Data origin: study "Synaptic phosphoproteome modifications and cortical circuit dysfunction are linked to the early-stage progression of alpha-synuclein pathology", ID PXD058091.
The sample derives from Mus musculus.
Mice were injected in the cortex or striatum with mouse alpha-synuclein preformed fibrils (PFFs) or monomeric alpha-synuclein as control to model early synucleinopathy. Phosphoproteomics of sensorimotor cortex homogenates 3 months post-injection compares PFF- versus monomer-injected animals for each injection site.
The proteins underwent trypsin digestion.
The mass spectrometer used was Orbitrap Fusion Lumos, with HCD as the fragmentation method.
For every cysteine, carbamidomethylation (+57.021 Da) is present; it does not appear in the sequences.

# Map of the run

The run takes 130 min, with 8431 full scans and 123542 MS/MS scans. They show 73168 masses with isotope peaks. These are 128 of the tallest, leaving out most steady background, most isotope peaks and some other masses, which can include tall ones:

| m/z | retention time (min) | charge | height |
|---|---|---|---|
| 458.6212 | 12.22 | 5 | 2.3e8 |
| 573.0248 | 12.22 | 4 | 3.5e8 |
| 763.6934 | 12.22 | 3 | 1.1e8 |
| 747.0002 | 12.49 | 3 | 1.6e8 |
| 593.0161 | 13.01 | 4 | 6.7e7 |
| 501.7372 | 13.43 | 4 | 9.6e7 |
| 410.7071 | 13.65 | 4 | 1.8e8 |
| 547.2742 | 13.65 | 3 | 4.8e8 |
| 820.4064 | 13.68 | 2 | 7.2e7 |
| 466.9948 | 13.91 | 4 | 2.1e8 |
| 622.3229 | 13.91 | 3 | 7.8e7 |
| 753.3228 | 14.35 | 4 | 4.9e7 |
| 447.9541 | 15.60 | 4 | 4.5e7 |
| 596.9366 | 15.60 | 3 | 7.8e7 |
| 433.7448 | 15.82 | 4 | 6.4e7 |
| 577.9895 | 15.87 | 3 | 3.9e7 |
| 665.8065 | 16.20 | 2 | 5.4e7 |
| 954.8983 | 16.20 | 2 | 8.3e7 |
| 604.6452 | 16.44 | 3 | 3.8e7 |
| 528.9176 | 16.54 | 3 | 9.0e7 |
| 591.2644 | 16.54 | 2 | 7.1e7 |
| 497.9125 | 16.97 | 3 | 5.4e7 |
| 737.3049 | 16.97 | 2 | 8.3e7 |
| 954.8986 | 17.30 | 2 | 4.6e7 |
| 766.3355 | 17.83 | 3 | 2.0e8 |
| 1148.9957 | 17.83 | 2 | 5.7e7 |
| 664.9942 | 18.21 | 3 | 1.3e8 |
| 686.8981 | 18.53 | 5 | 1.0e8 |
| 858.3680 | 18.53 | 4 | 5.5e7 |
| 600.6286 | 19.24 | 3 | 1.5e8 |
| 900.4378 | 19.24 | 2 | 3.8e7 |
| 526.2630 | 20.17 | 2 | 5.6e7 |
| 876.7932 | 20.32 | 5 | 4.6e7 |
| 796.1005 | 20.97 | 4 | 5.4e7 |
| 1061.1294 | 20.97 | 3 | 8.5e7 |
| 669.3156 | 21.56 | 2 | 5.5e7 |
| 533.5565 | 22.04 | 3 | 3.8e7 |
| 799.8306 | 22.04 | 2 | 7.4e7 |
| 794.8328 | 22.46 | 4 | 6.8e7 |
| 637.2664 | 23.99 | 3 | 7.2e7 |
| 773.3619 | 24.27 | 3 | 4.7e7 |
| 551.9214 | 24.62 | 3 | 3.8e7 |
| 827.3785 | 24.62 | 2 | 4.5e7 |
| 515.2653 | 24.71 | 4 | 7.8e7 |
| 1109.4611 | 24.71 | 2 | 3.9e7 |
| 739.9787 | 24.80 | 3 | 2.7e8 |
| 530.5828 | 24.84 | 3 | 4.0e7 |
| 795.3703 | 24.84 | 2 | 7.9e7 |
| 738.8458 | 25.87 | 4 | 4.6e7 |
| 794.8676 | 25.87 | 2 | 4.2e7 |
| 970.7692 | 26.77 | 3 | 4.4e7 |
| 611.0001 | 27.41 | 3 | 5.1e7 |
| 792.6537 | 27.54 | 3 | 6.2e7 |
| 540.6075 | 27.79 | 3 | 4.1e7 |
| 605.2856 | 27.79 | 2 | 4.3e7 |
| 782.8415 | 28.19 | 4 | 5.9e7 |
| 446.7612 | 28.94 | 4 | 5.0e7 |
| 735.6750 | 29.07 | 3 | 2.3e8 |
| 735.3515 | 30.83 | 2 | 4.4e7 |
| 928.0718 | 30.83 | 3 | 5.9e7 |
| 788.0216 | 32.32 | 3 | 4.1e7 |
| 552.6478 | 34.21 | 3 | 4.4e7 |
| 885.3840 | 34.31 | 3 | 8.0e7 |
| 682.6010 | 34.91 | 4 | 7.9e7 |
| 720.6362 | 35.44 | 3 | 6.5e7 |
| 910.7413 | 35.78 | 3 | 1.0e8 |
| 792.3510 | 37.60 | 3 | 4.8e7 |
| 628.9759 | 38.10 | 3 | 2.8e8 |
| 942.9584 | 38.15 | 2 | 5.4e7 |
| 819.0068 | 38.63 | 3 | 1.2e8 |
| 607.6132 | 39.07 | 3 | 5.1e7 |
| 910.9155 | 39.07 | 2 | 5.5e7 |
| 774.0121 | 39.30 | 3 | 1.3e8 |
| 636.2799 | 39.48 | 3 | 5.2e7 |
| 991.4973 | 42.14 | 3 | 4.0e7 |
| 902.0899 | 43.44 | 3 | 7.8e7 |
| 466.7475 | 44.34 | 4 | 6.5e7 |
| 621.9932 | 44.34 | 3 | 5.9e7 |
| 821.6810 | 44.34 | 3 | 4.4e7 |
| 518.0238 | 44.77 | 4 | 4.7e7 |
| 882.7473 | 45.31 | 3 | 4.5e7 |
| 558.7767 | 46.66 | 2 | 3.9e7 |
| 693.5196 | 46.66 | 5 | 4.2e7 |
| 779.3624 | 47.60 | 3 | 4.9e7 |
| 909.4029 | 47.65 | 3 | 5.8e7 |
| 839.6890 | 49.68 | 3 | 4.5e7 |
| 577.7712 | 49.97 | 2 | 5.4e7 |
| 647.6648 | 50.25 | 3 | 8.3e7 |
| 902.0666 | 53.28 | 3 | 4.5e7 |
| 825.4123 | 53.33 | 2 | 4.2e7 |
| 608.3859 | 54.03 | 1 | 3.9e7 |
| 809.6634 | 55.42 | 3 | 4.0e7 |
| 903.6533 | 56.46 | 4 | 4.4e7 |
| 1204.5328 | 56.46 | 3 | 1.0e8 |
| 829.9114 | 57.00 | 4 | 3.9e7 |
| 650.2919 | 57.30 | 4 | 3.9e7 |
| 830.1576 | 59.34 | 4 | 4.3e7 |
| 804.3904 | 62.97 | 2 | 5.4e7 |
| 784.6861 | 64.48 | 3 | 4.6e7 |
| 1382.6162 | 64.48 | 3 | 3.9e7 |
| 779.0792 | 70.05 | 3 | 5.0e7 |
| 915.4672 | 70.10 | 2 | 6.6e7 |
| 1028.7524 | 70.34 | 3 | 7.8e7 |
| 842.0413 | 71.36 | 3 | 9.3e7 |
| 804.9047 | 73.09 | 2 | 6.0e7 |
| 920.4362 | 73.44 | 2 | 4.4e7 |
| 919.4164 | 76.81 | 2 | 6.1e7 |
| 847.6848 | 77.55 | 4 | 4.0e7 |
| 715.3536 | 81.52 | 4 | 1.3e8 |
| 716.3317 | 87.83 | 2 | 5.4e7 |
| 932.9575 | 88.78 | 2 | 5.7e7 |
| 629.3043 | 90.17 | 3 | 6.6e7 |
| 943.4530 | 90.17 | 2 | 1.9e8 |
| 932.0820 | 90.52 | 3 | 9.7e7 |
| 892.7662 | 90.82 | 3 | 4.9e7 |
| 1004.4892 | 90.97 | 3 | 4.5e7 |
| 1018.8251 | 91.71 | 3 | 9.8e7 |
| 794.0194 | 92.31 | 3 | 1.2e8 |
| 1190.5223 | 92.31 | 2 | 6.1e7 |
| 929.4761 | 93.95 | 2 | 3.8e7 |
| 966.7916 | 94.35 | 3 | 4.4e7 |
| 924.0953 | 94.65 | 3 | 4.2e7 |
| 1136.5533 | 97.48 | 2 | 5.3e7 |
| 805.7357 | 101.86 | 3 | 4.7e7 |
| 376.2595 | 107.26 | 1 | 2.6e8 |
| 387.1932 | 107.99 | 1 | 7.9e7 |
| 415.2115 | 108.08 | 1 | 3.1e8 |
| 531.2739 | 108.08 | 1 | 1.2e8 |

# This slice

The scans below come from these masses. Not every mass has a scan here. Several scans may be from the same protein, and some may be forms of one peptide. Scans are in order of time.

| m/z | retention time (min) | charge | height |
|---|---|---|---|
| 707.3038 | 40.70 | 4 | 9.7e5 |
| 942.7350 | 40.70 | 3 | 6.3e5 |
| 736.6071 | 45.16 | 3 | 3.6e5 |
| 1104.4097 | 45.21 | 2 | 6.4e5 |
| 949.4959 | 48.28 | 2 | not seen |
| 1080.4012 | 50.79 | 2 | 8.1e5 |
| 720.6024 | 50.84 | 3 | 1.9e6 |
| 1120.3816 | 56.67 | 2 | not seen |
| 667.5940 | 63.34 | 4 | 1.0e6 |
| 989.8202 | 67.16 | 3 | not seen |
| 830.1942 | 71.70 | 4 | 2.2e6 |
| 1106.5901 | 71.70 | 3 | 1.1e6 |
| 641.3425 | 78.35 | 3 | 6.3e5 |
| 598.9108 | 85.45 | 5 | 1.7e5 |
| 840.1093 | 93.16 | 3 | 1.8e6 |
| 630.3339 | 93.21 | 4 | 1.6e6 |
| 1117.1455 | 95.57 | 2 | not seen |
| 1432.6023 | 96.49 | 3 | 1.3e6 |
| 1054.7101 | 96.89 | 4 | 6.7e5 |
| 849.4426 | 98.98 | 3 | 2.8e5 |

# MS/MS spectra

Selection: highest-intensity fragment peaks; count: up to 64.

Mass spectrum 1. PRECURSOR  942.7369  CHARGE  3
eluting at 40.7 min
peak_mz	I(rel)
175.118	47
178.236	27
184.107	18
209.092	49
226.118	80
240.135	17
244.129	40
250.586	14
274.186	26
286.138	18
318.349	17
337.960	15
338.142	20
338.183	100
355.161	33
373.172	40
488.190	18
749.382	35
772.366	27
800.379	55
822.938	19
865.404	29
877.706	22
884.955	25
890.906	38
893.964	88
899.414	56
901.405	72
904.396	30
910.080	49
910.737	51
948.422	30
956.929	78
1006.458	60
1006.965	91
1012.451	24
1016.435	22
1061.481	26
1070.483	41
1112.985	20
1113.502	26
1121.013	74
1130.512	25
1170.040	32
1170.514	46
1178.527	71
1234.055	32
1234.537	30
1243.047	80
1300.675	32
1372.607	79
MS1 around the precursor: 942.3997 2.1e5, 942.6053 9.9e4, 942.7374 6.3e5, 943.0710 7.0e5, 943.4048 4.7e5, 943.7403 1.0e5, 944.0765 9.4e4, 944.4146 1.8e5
Annotation: 175.118 is y1+, 338.183 is y2+, 772.366 is y6+, 901.405 is y7+, 1016.435 is y8+, 1372.607 is y11+, 800.379 is y13++, 948.422 is y15++, 904.396 is y22+++, 244.129 is b2+, 373.172 is b3+, 488.190 is b4+, 899.414 is y15-H3PO4++, 956.929 is y16-H3PO4++, 1006.458 is y17-H3PO4++, 1070.483 is y18-H3PO4++, 1121.013 is y19-H3PO4++, 1178.527 is y20-H3PO4++, 1243.047 is y21-H3PO4++, 226.118 is b2-H2O+, 355.161 is b3-H2O+, 910.080 is parent-H3PO4+++, 1006.965 is y17-H3PO4++ M+1
What it could be: {"DKEDTQVDS(ph)EARPMKDETFGEYR": "secure, 99%"}
From: Neural cell adhesion molecule L1 (L1cam, P11627)

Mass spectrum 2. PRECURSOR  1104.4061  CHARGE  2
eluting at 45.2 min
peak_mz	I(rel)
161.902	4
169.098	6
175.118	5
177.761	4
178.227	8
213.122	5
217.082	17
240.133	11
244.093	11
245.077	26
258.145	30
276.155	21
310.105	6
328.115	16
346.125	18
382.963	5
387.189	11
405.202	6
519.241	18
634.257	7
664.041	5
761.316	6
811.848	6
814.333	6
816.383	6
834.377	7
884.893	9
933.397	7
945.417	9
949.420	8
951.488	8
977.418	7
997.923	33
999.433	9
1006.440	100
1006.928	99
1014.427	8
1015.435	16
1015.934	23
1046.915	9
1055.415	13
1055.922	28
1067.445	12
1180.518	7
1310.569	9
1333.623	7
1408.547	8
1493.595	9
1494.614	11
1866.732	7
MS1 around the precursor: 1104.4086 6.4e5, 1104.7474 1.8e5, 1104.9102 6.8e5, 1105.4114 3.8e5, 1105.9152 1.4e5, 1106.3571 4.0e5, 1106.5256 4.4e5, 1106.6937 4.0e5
Annotation: 276.155 is y2+, 405.202 is y3+, 519.241 is y4+, 245.077 is b2+, 346.125 is b3+, 258.145 is y2-H2O+, 387.189 is y3-H2O+, 945.417 is y8-H3PO4+, 328.115 is b3-H2O+, 1067.445 is b9-H3PO4+, 1180.518 is b10-H3PO4+, 217.082 is a2+, 1055.415 is parent-H3PO4++, 1055.922 is parent-H3PO4++ M+1
What it could be: {"DETFGEYRS(ph)LES(ph)DNEEK": "probable, 95%"}
From: Neural cell adhesion molecule L1 (L1cam, P11627)

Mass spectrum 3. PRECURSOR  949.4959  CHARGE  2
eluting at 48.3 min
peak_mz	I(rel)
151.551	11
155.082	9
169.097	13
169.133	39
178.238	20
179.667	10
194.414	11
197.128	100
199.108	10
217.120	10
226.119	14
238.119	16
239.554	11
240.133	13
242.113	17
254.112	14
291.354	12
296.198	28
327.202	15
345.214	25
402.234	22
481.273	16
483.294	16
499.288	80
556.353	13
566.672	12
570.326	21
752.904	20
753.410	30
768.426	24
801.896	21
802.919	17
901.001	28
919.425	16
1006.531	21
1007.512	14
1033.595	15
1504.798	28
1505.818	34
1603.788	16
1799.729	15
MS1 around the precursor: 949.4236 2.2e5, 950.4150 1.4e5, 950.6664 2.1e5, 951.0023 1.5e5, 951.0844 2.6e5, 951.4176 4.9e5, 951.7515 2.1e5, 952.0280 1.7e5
Annotation: 345.214 is y3+, 402.234 is y4+, 499.288 is y5+, 570.326 is y6+, 768.426 is y8+, 801.896 is y16++, 197.128 is b2+, 296.198 is b3+, 327.202 is y3-H2O+, 481.273 is y5-H2O+, 1504.798 is y16-H3PO4+, 752.904 is y16-H3PO4++, 169.133 is a2+, 155.082 is internal-PG, 169.097 is internal-AP, 199.108 is internal-PT, 226.119 is internal-APG, 242.113 is internal-PGS, 483.294 is internal-PGSLK, 753.410 is y16-H3PO4++ M+1
What it could be: {"PVVPGSLKGQS(ph)PTAPGPTK": "favoured, 80%", "PVVPGS(ph)LKGQSPTAPGPTK": "outside chance, 10%"}
The doubt is over which residue is modified.
From: Microtubule-associated protein 6 (Map6, Q7TSJ2)

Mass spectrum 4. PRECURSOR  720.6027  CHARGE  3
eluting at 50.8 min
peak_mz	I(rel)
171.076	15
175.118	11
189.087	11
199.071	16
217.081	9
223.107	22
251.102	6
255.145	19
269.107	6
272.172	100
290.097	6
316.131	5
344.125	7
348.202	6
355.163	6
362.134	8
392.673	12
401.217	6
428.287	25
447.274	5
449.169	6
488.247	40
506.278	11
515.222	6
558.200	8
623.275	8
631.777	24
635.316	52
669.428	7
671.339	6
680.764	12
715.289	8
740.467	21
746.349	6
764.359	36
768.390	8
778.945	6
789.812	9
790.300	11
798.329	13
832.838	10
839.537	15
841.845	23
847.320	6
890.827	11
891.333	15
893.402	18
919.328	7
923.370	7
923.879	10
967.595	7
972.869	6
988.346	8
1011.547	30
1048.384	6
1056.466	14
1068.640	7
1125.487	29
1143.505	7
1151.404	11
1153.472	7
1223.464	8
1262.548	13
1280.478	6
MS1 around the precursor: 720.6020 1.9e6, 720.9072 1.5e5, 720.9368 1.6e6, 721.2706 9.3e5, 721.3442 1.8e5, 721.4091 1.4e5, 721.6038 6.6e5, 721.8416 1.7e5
Annotation: 175.118 is y1+, 272.172 is y2+, 401.217 is y3+, 488.247 is y4+, 635.316 is y5+, 764.359 is y6+, 893.402 is y7+, 1056.466 is y8+, 1223.464 is y9+, 680.764 is y10++, 789.812 is y12++, 847.320 is y13++, 890.827 is y14++, 217.081 is b2+, 255.145 is y2-NH3+, 746.349 is y6-H2O+, 1125.487 is y9-H3PO4+, 1262.548 is y10-H3PO4+, 631.777 is y10-H3PO4++, 798.329 is y13-H3PO4++, 841.845 is y14-H3PO4++, 923.370 is y15-H3PO4++, 199.071 is b2-H2O+, 362.134 is b3-H2O+, 449.169 is b4-H2O+, 919.328 is b8-H2O+, 189.087 is a2+, 223.107 is internal-SY-CO, 251.102 is internal-SY, 269.107 is internal-MH, 290.097 is internal-SDS, 891.333 is y14++ M+1, 923.879 is y15-H3PO4++ M+1
What it could be: {"ESYSDSMHS(ph)YEEFSEPR": "secure, 99%"}
From: Protein unc-13 homolog A (Unc13a, Q4KUS2)
Probably mixed in: GDVTTQVALQPALK (2+, m/z 720.91): 428.287 is y4+, 669.428 is y6+, 740.467 is y7+, 839.537 is y8+, 967.595 is y9+, 1068.640 is y10+

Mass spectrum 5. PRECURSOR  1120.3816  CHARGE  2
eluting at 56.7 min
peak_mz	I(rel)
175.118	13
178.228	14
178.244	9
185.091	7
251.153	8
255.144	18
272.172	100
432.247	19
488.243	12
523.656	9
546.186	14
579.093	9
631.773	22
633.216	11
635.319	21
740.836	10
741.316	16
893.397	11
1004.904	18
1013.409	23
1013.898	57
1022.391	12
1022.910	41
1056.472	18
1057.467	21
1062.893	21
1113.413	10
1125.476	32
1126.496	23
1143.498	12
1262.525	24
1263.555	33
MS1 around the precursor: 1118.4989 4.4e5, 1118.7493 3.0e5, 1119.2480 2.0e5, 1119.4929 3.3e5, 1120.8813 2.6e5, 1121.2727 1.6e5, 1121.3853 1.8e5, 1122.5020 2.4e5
Annotation: 175.118 is y1+, 272.172 is y2+, 488.243 is y4+, 635.319 is y5+, 893.397 is y7+, 1056.472 is y8+, 255.144 is y2-NH3+, 1125.476 is y9-H3PO4+, 1262.525 is y10-H3PO4+, 631.773 is y10-H3PO4++, 1057.467 is y8+ M+1
What it could be: {"ES(ph)YSDSMHS(ph)YEEFSEPR": "outside chance, 30%", "ESYS(ph)DSMHS(ph)YEEFSEPR": "outside chance, 30%", "ESYSDS(ph)MHS(ph)YEEFSEPR": "outside chance, 20%", "ESY(ph)SDSMHS(ph)YEEFSEPR": "outside chance, 10%"}
The doubt is over which residue is modified.
From: Protein unc-13 homolog A (Unc13a, Q4KUS2)

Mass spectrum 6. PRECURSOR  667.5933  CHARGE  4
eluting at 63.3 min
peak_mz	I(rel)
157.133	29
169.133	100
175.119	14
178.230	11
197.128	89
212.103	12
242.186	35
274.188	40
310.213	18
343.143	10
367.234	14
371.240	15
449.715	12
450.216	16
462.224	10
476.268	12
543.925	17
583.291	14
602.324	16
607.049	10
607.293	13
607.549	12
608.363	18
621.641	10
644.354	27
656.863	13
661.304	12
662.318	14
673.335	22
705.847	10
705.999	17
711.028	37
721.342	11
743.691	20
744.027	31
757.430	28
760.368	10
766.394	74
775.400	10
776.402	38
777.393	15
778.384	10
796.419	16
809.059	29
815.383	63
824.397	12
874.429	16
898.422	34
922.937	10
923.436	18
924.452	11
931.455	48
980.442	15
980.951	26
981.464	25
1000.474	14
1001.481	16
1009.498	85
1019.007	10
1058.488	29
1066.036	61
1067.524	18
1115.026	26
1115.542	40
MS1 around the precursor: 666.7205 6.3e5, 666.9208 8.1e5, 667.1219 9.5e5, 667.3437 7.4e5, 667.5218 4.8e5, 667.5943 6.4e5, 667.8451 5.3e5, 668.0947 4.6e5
Annotation: 175.119 is y1+, 274.188 is y2+, 371.240 is y3+, 644.354 is y5+, 757.430 is y6+, 476.268 is y8++, 815.383 is y13++, 543.925 is y13+++, 980.442 is y16++, 1058.488 is y18++, 705.999 is y18+++, 1115.026 is y19++, 743.691 is y19+++, 809.059 is y21+++, 607.049 is y21++++, 242.186 is b2+, 766.394 is y13-H3PO4++, 874.429 is y15-H3PO4++, 931.455 is y16-H3PO4++, 1009.498 is y18-H3PO4++, 1066.036 is y19-H3PO4++, 169.133 is internal-PV-CO, 197.128 is internal-PV, 310.213 is internal-PVI, 367.234 is internal-PVIG, 744.027 is y19+++ M+1, 980.951 is y16++ M+1
What it could be: {"LKPVIGVNTDPERS(ph)EGHLCLPVR selected as M+1": "secure, 98%"}
From: NAD kinase 2, mitochondrial (Nadk2, Q8C5H8)

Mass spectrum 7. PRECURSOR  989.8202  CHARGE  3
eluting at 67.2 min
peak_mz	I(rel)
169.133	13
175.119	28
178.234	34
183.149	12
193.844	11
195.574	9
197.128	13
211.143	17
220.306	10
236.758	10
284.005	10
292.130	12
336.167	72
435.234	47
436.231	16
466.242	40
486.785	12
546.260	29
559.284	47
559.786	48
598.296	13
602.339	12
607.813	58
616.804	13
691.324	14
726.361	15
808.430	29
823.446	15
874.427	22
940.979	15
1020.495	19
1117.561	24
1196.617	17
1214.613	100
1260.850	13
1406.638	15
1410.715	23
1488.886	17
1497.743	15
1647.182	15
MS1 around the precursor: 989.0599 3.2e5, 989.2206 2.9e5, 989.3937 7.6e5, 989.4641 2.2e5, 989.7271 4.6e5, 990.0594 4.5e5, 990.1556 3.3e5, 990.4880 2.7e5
Annotation: 175.119 is y1+, 466.242 is y4+, 808.430 is y7+, 1117.561 is y10+, 559.284 is y10++, 1214.613 is y11+, 607.813 is y11++, 874.427 is y16++, 211.143 is b2+, 183.149 is a2+, 169.133 is internal-PV-CO, 197.128 is internal-PV, 292.130 is internal-GFS, 559.786 is y10++ M+1
What it could be: {"LPPASTPTSPSSPGLS(ph)PVPPPDKVDGFSR": "outside chance, 35%", "LPPASTPTSPSS(ph)PGLSPVPPPDKVDGFSR": "outside chance, 20%", "LPPASTPTS(ph)PSSPGLSPVPPPDKVDGFSR": "outside chance, 15%", "LPPAST(ph)PTSPSSPGLSPVPPPDKVDGFSR": "outside chance, 10%"}
The doubt is over which residue is modified.
From: Serine/threonine-protein phosphatase 2A 56 kDa regulatory subunit beta isoform (Ppp2r5b, Q6PD28), if the peptide is right

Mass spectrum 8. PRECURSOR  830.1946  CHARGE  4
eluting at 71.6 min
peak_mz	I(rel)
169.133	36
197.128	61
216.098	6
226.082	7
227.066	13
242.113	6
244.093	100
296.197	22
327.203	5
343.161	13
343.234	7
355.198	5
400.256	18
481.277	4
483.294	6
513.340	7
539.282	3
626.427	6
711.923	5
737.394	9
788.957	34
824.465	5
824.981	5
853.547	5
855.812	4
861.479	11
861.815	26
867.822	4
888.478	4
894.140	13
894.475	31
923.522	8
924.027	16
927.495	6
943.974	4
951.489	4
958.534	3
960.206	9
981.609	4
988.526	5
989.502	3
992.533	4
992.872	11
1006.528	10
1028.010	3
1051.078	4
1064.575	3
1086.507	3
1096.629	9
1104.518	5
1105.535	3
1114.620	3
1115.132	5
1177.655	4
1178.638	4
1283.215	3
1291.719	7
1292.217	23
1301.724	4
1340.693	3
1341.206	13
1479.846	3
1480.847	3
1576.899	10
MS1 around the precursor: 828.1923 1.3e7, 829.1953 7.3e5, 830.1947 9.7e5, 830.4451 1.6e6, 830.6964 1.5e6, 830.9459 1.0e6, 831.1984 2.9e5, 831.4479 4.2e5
Annotation: 343.234 is y3+, 400.256 is y4+, 513.340 is y5+, 626.427 is y6+, 853.547 is y9+, 981.609 is y10+, 1096.629 is y11+, 711.923 is y14++, 1479.846 is y15+, 1576.899 is y16+, 788.957 is y16++, 824.465 is y17++, 923.522 is y19++, 1340.693 is y27++, 894.140 is y27+++, 244.093 is b2+, 343.161 is b3+, 539.282 is b5+, 992.533 is b10+, 1177.655 is b12+, 1114.620 is y23-H3PO4++, 1291.719 is y27-H3PO4++, 226.082 is b2-H2O+, 227.066 is b2-NH3+, 216.098 is a2+, 169.133 is internal-VP-CO, 197.128 is internal-VP, 242.113 is internal-PGS, 296.197 is internal-VPV, 327.203 is internal-PTK, 355.198 is internal-PGSL, 481.277 is internal-PGPTK, 483.294 is internal-PGSLK, 894.475 is y27+++ M+1, 924.027 is y19++ M+1, 1480.847 is y15+ M+1
What it could be: {"DQVPVVPGSLKGQS(ph)PTAPGPTKDQGAVLLGPVK": "secure, 98%"}
From: Microtubule-associated protein 6 (Map6, Q7TSJ2)

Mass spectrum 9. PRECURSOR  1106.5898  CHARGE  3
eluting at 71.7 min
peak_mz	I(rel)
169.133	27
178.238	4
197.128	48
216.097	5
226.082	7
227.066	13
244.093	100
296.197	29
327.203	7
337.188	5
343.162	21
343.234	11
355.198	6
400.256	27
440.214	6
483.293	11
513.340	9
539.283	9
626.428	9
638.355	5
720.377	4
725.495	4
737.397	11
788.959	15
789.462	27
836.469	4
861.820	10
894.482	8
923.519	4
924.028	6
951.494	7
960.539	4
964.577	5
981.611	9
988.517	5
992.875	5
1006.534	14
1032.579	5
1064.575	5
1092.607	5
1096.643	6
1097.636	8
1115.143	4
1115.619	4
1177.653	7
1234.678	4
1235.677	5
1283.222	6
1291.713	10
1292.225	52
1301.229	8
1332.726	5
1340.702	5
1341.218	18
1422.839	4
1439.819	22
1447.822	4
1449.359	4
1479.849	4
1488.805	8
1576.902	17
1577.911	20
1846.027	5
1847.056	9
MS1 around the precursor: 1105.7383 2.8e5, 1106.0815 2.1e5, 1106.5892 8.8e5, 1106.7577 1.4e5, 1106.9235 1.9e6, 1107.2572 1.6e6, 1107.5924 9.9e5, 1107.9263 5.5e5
The same neutral mass as scan 8, in a different charge state and at about the same time. Shared peaks include that scan's y6+, y10+, y11+, y15+, y16+, y16++, y19++ and y27++.
Annotation: 343.234 is y3+, 400.256 is y4+, 513.340 is y5+, 626.428 is y6+, 725.495 is y7+, 981.611 is y10+, 1096.643 is y11+, 1422.839 is y14+, 1479.849 is y15+, 1576.902 is y16+, 788.959 is y16++, 1846.027 is y19+, 923.519 is y19++, 1340.702 is y27++, 244.093 is b2+, 343.162 is b3+, 440.214 is b4+, 539.283 is b5+, 638.355 is b6+, 1177.653 is b12+, 964.577 is y10-NH3+, 1291.713 is y27-H3PO4++, 226.082 is b2-H2O+, 227.066 is b2-NH3+, 216.097 is a2+, 169.133 is internal-VP-CO, 197.128 is internal-VP, 296.197 is internal-VPV, 327.203 is internal-PTK, 355.198 is internal-PGSL, 483.293 is internal-PGSLK, 789.462 is y16++ M+1, 924.028 is y19++ M+1, 1577.911 is y16+ M+1
What it could be: {"DQVPVVPGSLKGQS(ph)PTAPGPTKDQGAVLLGPVK": "probable, 90%", "DQVPVVPGS(ph)LKGQSPTAPGPTKDQGAVLLGPVK": "outside chance, 5%"}
The doubt is over which residue is modified.
From: Microtubule-associated protein 6 (Map6, Q7TSJ2)

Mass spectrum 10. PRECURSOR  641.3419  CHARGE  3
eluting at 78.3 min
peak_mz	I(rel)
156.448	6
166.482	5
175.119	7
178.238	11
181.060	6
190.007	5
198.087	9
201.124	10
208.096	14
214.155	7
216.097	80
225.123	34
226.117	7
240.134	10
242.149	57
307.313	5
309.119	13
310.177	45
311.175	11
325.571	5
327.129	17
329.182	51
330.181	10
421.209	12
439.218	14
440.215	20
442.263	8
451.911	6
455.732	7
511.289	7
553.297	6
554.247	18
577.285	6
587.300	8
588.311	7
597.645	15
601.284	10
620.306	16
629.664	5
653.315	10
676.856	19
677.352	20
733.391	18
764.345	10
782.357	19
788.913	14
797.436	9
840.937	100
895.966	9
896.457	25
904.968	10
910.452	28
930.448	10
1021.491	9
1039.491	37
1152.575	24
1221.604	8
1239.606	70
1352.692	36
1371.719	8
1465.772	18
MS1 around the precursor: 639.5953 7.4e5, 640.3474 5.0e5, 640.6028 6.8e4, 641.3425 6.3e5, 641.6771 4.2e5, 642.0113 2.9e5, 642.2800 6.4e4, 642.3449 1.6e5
Annotation: 310.177 is y2+, 439.218 is y3+, 554.247 is y4+, 653.315 is y5+, 782.357 is y6+, 910.452 is y7+, 455.732 is y7++, 1039.491 is y8+, 1152.575 is y9+, 1239.606 is y10+, 620.306 is y10++, 1352.692 is y11+, 676.856 is y11++, 1465.772 is y12+, 733.391 is y12++, 840.937 is y14++, 904.968 is y15++, 242.149 is b2+, 329.182 is b3+, 421.209 is y3-H2O+, 764.345 is y6-H2O+, 1021.491 is y8-H2O+, 1221.604 is y10-H2O+, 788.913 is y13-NH3++, 895.966 is y15-H2O++, 896.457 is y15-NH3++, 225.123 is b2-NH3+, 311.175 is b3-H2O+, 440.215 is b4-NH3+, 553.297 is b5-NH3+, 214.155 is a2+, 198.087 is internal-QS-H2O, 201.124 is internal-LS, 216.097 is internal-QS, 442.263 is internal-SQLL, 677.352 is y11++ M+1
What it could be: {"LQSQLLSIEKEVDEYK": "secure, 99%"}
From: Dynamin-1 (Dnm1, P39053)

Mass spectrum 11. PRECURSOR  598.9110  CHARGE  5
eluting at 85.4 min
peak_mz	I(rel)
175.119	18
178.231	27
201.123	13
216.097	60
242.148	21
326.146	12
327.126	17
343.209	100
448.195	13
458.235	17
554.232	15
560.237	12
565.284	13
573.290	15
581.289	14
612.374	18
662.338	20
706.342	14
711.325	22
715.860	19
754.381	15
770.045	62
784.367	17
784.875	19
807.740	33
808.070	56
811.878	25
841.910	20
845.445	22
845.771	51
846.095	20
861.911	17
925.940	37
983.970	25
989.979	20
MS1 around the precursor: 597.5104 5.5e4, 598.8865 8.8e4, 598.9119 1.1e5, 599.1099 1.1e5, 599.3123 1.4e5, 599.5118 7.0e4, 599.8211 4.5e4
Annotation: 175.119 is y1+, 343.209 is y3+, 458.235 is y4+, 754.381 is y12++, 811.878 is y13++, 925.940 is y15++, 989.979 is y16++, 770.045 is y19+++, 807.740 is y20+++, 845.445 is y21+++, 242.148 is b2+, 201.123 is internal-LS, 216.097 is internal-QS, 808.070 is y20+++ M+1
What it could be: {"LQSQLLSIEKEVDEYKNFRPDDPAR": "probable, 90%"}
From: Dynamin-1 (Dnm1, P39053)

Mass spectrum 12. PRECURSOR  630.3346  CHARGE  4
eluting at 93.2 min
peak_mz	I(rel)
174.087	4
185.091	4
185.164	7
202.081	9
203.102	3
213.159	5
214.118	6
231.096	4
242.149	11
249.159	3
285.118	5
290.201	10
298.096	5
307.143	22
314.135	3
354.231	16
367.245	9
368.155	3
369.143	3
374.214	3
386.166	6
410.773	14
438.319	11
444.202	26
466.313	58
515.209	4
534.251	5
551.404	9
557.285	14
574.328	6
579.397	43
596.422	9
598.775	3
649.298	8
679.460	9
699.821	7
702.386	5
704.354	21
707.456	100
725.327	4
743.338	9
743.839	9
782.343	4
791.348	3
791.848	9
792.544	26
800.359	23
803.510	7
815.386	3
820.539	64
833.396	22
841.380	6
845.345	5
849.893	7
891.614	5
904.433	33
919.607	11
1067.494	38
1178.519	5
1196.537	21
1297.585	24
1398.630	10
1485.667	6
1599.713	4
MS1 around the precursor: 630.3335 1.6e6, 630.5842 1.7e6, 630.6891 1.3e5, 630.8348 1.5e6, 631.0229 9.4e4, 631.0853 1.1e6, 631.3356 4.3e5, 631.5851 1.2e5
Annotation: 307.143 is y2+, 444.202 is y3+, 557.285 is y4+, 704.354 is y5+, 833.396 is y6+, 904.433 is y7+, 1067.494 is y8+, 534.251 is y8++, 1196.537 is y9+, 598.775 is y9++, 1297.585 is y10+, 649.298 is y10++, 1398.630 is y11+, 699.821 is y11++, 1485.667 is y12+, 743.338 is y12++, 1599.713 is y13+, 800.359 is y13++, 849.893 is y14++, 367.245 is b3+, 466.313 is b4+, 579.397 is b5+, 290.201 is b5++, 707.456 is b6+, 354.231 is b6++, 820.539 is b7+, 410.773 is b7++, 919.607 is b8+, 815.386 is y6-H2O+, 1178.519 is y9-H2O+, 791.348 is y13-H2O++, 791.848 is y13-NH3++, 841.380 is y14-NH3++, 803.510 is b7-NH3+, 438.319 is a4+, 551.404 is a5+, 679.460 is a6+, 792.544 is a7+, 891.614 is a8+, 174.087 is internal-NS-CO, 185.091 is internal-TT-H2O, 185.164 is internal-LV-CO, 202.081 is internal-NS, 203.102 is internal-TT, 213.159 is internal-LV, 214.118 is internal-VN, 231.096 is internal-TE, 242.149 is internal-LQ, 298.096 is internal-HC, 743.839 is y12++ M+1
What it could be: {"RPLVLQLVNSTTEYAEFLHCK": "secure, 99%"}
From: Dynamin-1 (Dnm1, P39053)

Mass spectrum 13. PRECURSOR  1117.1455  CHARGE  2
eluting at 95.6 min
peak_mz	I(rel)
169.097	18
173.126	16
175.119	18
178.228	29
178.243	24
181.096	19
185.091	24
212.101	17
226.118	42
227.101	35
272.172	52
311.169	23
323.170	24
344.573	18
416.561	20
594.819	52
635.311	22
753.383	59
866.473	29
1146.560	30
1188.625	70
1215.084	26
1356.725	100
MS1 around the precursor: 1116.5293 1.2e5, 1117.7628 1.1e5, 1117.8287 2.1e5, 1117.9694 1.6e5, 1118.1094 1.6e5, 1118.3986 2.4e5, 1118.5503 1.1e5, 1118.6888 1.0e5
Annotation: 175.119 is y1+, 272.172 is y2+, 226.118 is b3+, 1356.725 is b15+, 311.169 is internal-PAAA
What it could be: {"GPAAAKAASPPSRPPVRPPRPR": "uncertain, 60%"}
From: RRM domain-containing protein (Setd1b, Q3URP1), if the peptide is right

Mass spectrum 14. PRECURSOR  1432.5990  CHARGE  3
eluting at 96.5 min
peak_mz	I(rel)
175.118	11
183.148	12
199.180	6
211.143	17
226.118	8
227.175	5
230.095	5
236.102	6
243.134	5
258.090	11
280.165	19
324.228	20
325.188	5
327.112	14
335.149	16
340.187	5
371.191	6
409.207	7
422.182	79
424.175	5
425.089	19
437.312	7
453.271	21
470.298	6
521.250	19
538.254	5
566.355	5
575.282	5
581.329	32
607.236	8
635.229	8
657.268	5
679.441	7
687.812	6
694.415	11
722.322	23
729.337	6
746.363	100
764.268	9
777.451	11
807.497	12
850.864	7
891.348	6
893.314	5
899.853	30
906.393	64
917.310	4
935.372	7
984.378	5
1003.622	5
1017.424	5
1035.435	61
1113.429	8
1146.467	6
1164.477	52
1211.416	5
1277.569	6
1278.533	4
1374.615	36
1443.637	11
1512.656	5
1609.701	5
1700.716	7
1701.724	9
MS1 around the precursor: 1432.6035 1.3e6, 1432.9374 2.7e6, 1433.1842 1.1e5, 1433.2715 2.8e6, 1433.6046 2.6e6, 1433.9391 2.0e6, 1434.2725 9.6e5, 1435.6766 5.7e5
Annotation: 175.118 is y1+, 335.149 is y2+, 422.182 is y3+, 521.250 is y4+, 746.363 is y6+, 906.393 is y7+, 1035.435 is y8+, 1164.477 is y9+, 1277.569 is y10+, 1374.615 is y11+, 687.812 is y11++, 899.853 is y14++, 935.372 is y15++, 227.175 is b2+, 324.228 is b3+, 437.312 is b4+, 679.441 is b6+, 807.497 is b7+, 1003.622 is b9+, 729.337 is y6-NH3+, 1017.424 is y8-H2O+, 1146.467 is y9-H2O+, 1443.637 is y12-H3PO4+, 722.322 is y12-H3PO4++, 1700.716 is y14-H3PO4+, 850.864 is y14-H3PO4++, 984.378 is y16-NH3++, 199.180 is a2+, 183.148 is internal-IP-CO, 211.143 is internal-IP, 226.118 is internal-QP, 230.095 is internal-PC-CO, 243.134 is internal-LE, 258.090 is internal-PC, 325.188 is internal-QPV, 340.187 is internal-PLE, 371.191 is internal-LEQ, 425.089 is internal-PCS(ph), 453.271 is internal-PLLE, 581.329 is internal-PLLEQ, 635.229 is internal-PCS(ph)PL, 657.268 is internal-PVTEDD, 764.268 is internal-PCS(ph)PLE, 1701.724 is y14-H3PO4+ M+1
What it could be: {"LIPLLEQPVTEDDS(ph)EEEFFDAPCS(ph)PLEECPQVSCR": "uncertain, 60%", "LIPLLEQPVT(ph)EDDSEEEFFDAPCS(ph)PLEECPQVSCR": "uncertain, 40%"}
The doubt is over which residue is modified.
From: Intermembrane lipid transfer protein VPS13A (Vps13a, Q5H8C4)

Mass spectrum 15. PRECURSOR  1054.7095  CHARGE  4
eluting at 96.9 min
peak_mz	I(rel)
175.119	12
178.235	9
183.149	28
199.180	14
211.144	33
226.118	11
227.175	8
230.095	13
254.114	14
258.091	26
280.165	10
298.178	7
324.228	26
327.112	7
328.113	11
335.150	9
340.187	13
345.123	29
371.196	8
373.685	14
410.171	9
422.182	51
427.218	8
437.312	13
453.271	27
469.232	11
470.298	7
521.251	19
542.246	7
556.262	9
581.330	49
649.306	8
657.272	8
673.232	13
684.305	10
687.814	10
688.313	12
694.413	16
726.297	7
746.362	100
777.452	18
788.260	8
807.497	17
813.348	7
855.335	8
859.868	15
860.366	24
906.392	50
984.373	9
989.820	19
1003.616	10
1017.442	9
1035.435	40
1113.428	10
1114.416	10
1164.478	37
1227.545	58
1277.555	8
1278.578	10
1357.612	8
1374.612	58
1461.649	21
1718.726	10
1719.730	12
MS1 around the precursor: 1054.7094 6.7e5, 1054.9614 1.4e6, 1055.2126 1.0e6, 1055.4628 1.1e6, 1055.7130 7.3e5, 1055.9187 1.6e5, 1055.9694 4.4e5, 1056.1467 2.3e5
Annotation: 175.119 is y1+, 335.150 is y2+, 422.182 is y3+, 521.251 is y4+, 649.306 is y5+, 746.362 is y6+, 373.685 is y6++, 906.392 is y7+, 1035.435 is y8+, 1164.478 is y9+, 1277.555 is y10+, 1374.612 is y11+, 687.814 is y11++, 1461.649 is y12+, 1718.726 is y14+, 859.868 is y14++, 227.175 is b2+, 324.228 is b3+, 437.312 is b4+, 807.497 is b7+, 1003.616 is b9+, 199.180 is a2+, 183.149 is internal-IP-CO, 211.144 is internal-IP, 226.118 is internal-QP, 230.095 is internal-PC-CO, 258.091 is internal-PC, 280.165 is internal-PVT-H2O, 298.178 is internal-PVT, 327.112 is internal-PCS-H2O, 340.187 is internal-PLE, 345.123 is internal-PCS, 410.171 is internal-FFD, 427.218 is internal-PVTE, 453.271 is internal-PLLE, 469.232 is internal-PLEE, 542.246 is internal-PVTED, 581.330 is internal-PLLEQ, 657.272 is internal-PVTEDD, 684.305 is internal-PCSPLE, 688.313 is y11++ M+1, 860.366 is y14++ M+1, 1719.730 is y14+ M+1
What it could be: {"LIPLLEQPVTEDDS(ph)EEEFFDAPCSPLEECPQVSCR": "favoured, 65%", "LIPLLEQPVT(ph)EDDSEEEFFDAPCSPLEECPQVSCR": "outside chance, 35%"}
The doubt is over which residue is modified.
From: Intermembrane lipid transfer protein VPS13A (Vps13a, Q5H8C4)

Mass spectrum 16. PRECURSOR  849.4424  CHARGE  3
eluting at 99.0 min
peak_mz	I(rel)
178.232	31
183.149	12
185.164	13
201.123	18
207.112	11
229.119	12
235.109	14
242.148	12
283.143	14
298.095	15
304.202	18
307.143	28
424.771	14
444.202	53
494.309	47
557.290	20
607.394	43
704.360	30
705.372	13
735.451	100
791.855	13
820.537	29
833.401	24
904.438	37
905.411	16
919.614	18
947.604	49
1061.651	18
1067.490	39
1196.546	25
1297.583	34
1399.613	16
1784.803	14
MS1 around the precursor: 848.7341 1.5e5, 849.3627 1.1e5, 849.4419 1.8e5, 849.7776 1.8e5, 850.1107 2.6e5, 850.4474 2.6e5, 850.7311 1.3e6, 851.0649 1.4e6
Compared with scan 12, this peptide measures about 28.00 Da heavier. Shared peaks include scan 12's y3+, y4+, y5+, y6+, y7+, y8+, y9+ and y10+. Shifted by that mass, divided by the ion's charge: that scan's b4+ to 494.309, b5+ to 607.394, b5++ to 304.202, b6+ to 735.451, b7++ to 424.771.
Annotation: 307.143 is y2+, 444.202 is y3+, 557.290 is y4+, 704.360 is y5+, 833.401 is y6+, 904.438 is y7+, 1067.490 is y8+, 1196.546 is y9+, 1297.583 is y10+, 494.309 is b4+, 607.394 is b5+, 304.202 is b5++, 735.451 is b6+, 424.771 is b7++, 947.604 is b8+, 1061.651 is b9+, 791.855 is y13-NH3++, 919.614 is a8+, 207.112 is internal-YA-CO, 235.109 is internal-YA, 242.148 is internal-LQ, 298.095 is internal-HC
What it could be: {"(fo)-RPLVLQLVNSTTEYAEFLHCK": "probable, 85%"}
From: Dynamin-1 (Dnm1, P39053)

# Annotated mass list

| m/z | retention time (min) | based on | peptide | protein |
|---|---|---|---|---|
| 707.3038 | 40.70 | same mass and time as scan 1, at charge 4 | DKEDTQVDS(ph)EARPMKDETFGEYR | L1cam |
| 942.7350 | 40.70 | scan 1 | DKEDTQVDS(ph)EARPMKDETFGEYR | L1cam |
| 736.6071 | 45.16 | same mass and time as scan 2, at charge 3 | DETFGEYRS(ph)LES(ph)DNEEK | L1cam |
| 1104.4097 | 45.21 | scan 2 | DETFGEYRS(ph)LES(ph)DNEEK | L1cam |
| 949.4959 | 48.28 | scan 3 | PVVPGSLKGQS(ph)PTAPGPTK (site uncertain) | Map6 |
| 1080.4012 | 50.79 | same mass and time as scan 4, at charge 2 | ESYSDSMHS(ph)YEEFSEPR | Unc13a |
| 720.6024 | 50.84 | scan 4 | ESYSDSMHS(ph)YEEFSEPR | Unc13a |
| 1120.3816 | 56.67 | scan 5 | ES(ph)YSDSMHS(ph)YEEFSEPR (site uncertain) | Unc13a |
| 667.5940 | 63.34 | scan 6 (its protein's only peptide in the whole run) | LKPVIGVNTDPERS(ph)EGHLCLPVR selected as M+1 | Nadk2 (rests on one peptide) |
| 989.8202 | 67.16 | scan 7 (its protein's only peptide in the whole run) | LPPASTPTSPSSPGLS(ph)PVPPPDKVDGFSR (only a guess) | Ppp2r5b, if the peptide is right (rests on one peptide) |
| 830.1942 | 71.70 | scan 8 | DQVPVVPGSLKGQS(ph)PTAPGPTKDQGAVLLGPVK | Map6 |
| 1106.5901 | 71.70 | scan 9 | DQVPVVPGSLKGQS(ph)PTAPGPTKDQGAVLLGPVK (site uncertain) | Map6 |
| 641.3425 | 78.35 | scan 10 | LQSQLLSIEKEVDEYK | Dnm1 |
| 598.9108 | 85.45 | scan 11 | LQSQLLSIEKEVDEYKNFRPDDPAR | Dnm1 |
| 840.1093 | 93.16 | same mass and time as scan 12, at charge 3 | RPLVLQLVNSTTEYAEFLHCK | Dnm1 |
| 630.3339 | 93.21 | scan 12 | RPLVLQLVNSTTEYAEFLHCK | Dnm1 |
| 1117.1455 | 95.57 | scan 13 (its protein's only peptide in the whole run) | GPAAAKAASPPSRPPVRPPRPR (uncertain) | Setd1b, if the peptide is right (rests on one peptide) |
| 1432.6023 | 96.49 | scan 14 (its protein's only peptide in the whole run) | LIPLLEQPVTEDDS(ph)EEEFFDAPCS(ph)PLEECPQVSCR (site uncertain) | Vps13a (rests on one peptide) |
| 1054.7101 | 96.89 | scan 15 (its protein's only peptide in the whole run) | LIPLLEQPVTEDDS(ph)EEEFFDAPCSPLEECPQVSCR (site uncertain) | Vps13a (rests on one peptide) |
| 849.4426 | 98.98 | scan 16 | (fo)-RPLVLQLVNSTTEYAEFLHCK | Dnm1 |

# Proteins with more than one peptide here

- Scans 1 and 2: 2 peptides of Neural cell adhesion molecule L1 (L1cam, P11627). These scans cover residues 1158-1189 of its 1260 residues.
- Scans 3, 8 and 9: 2 peptides of Microtubule-associated protein 6 (Map6, Q7TSJ2). These scans cover residues 619-651 of its 906 residues.
- Scans 10, 11, 12 and 16: 3 peptides of Dynamin-1 (Dnm1, P39053). These scans cover residues 67-87 and 300-324 of its 867 residues.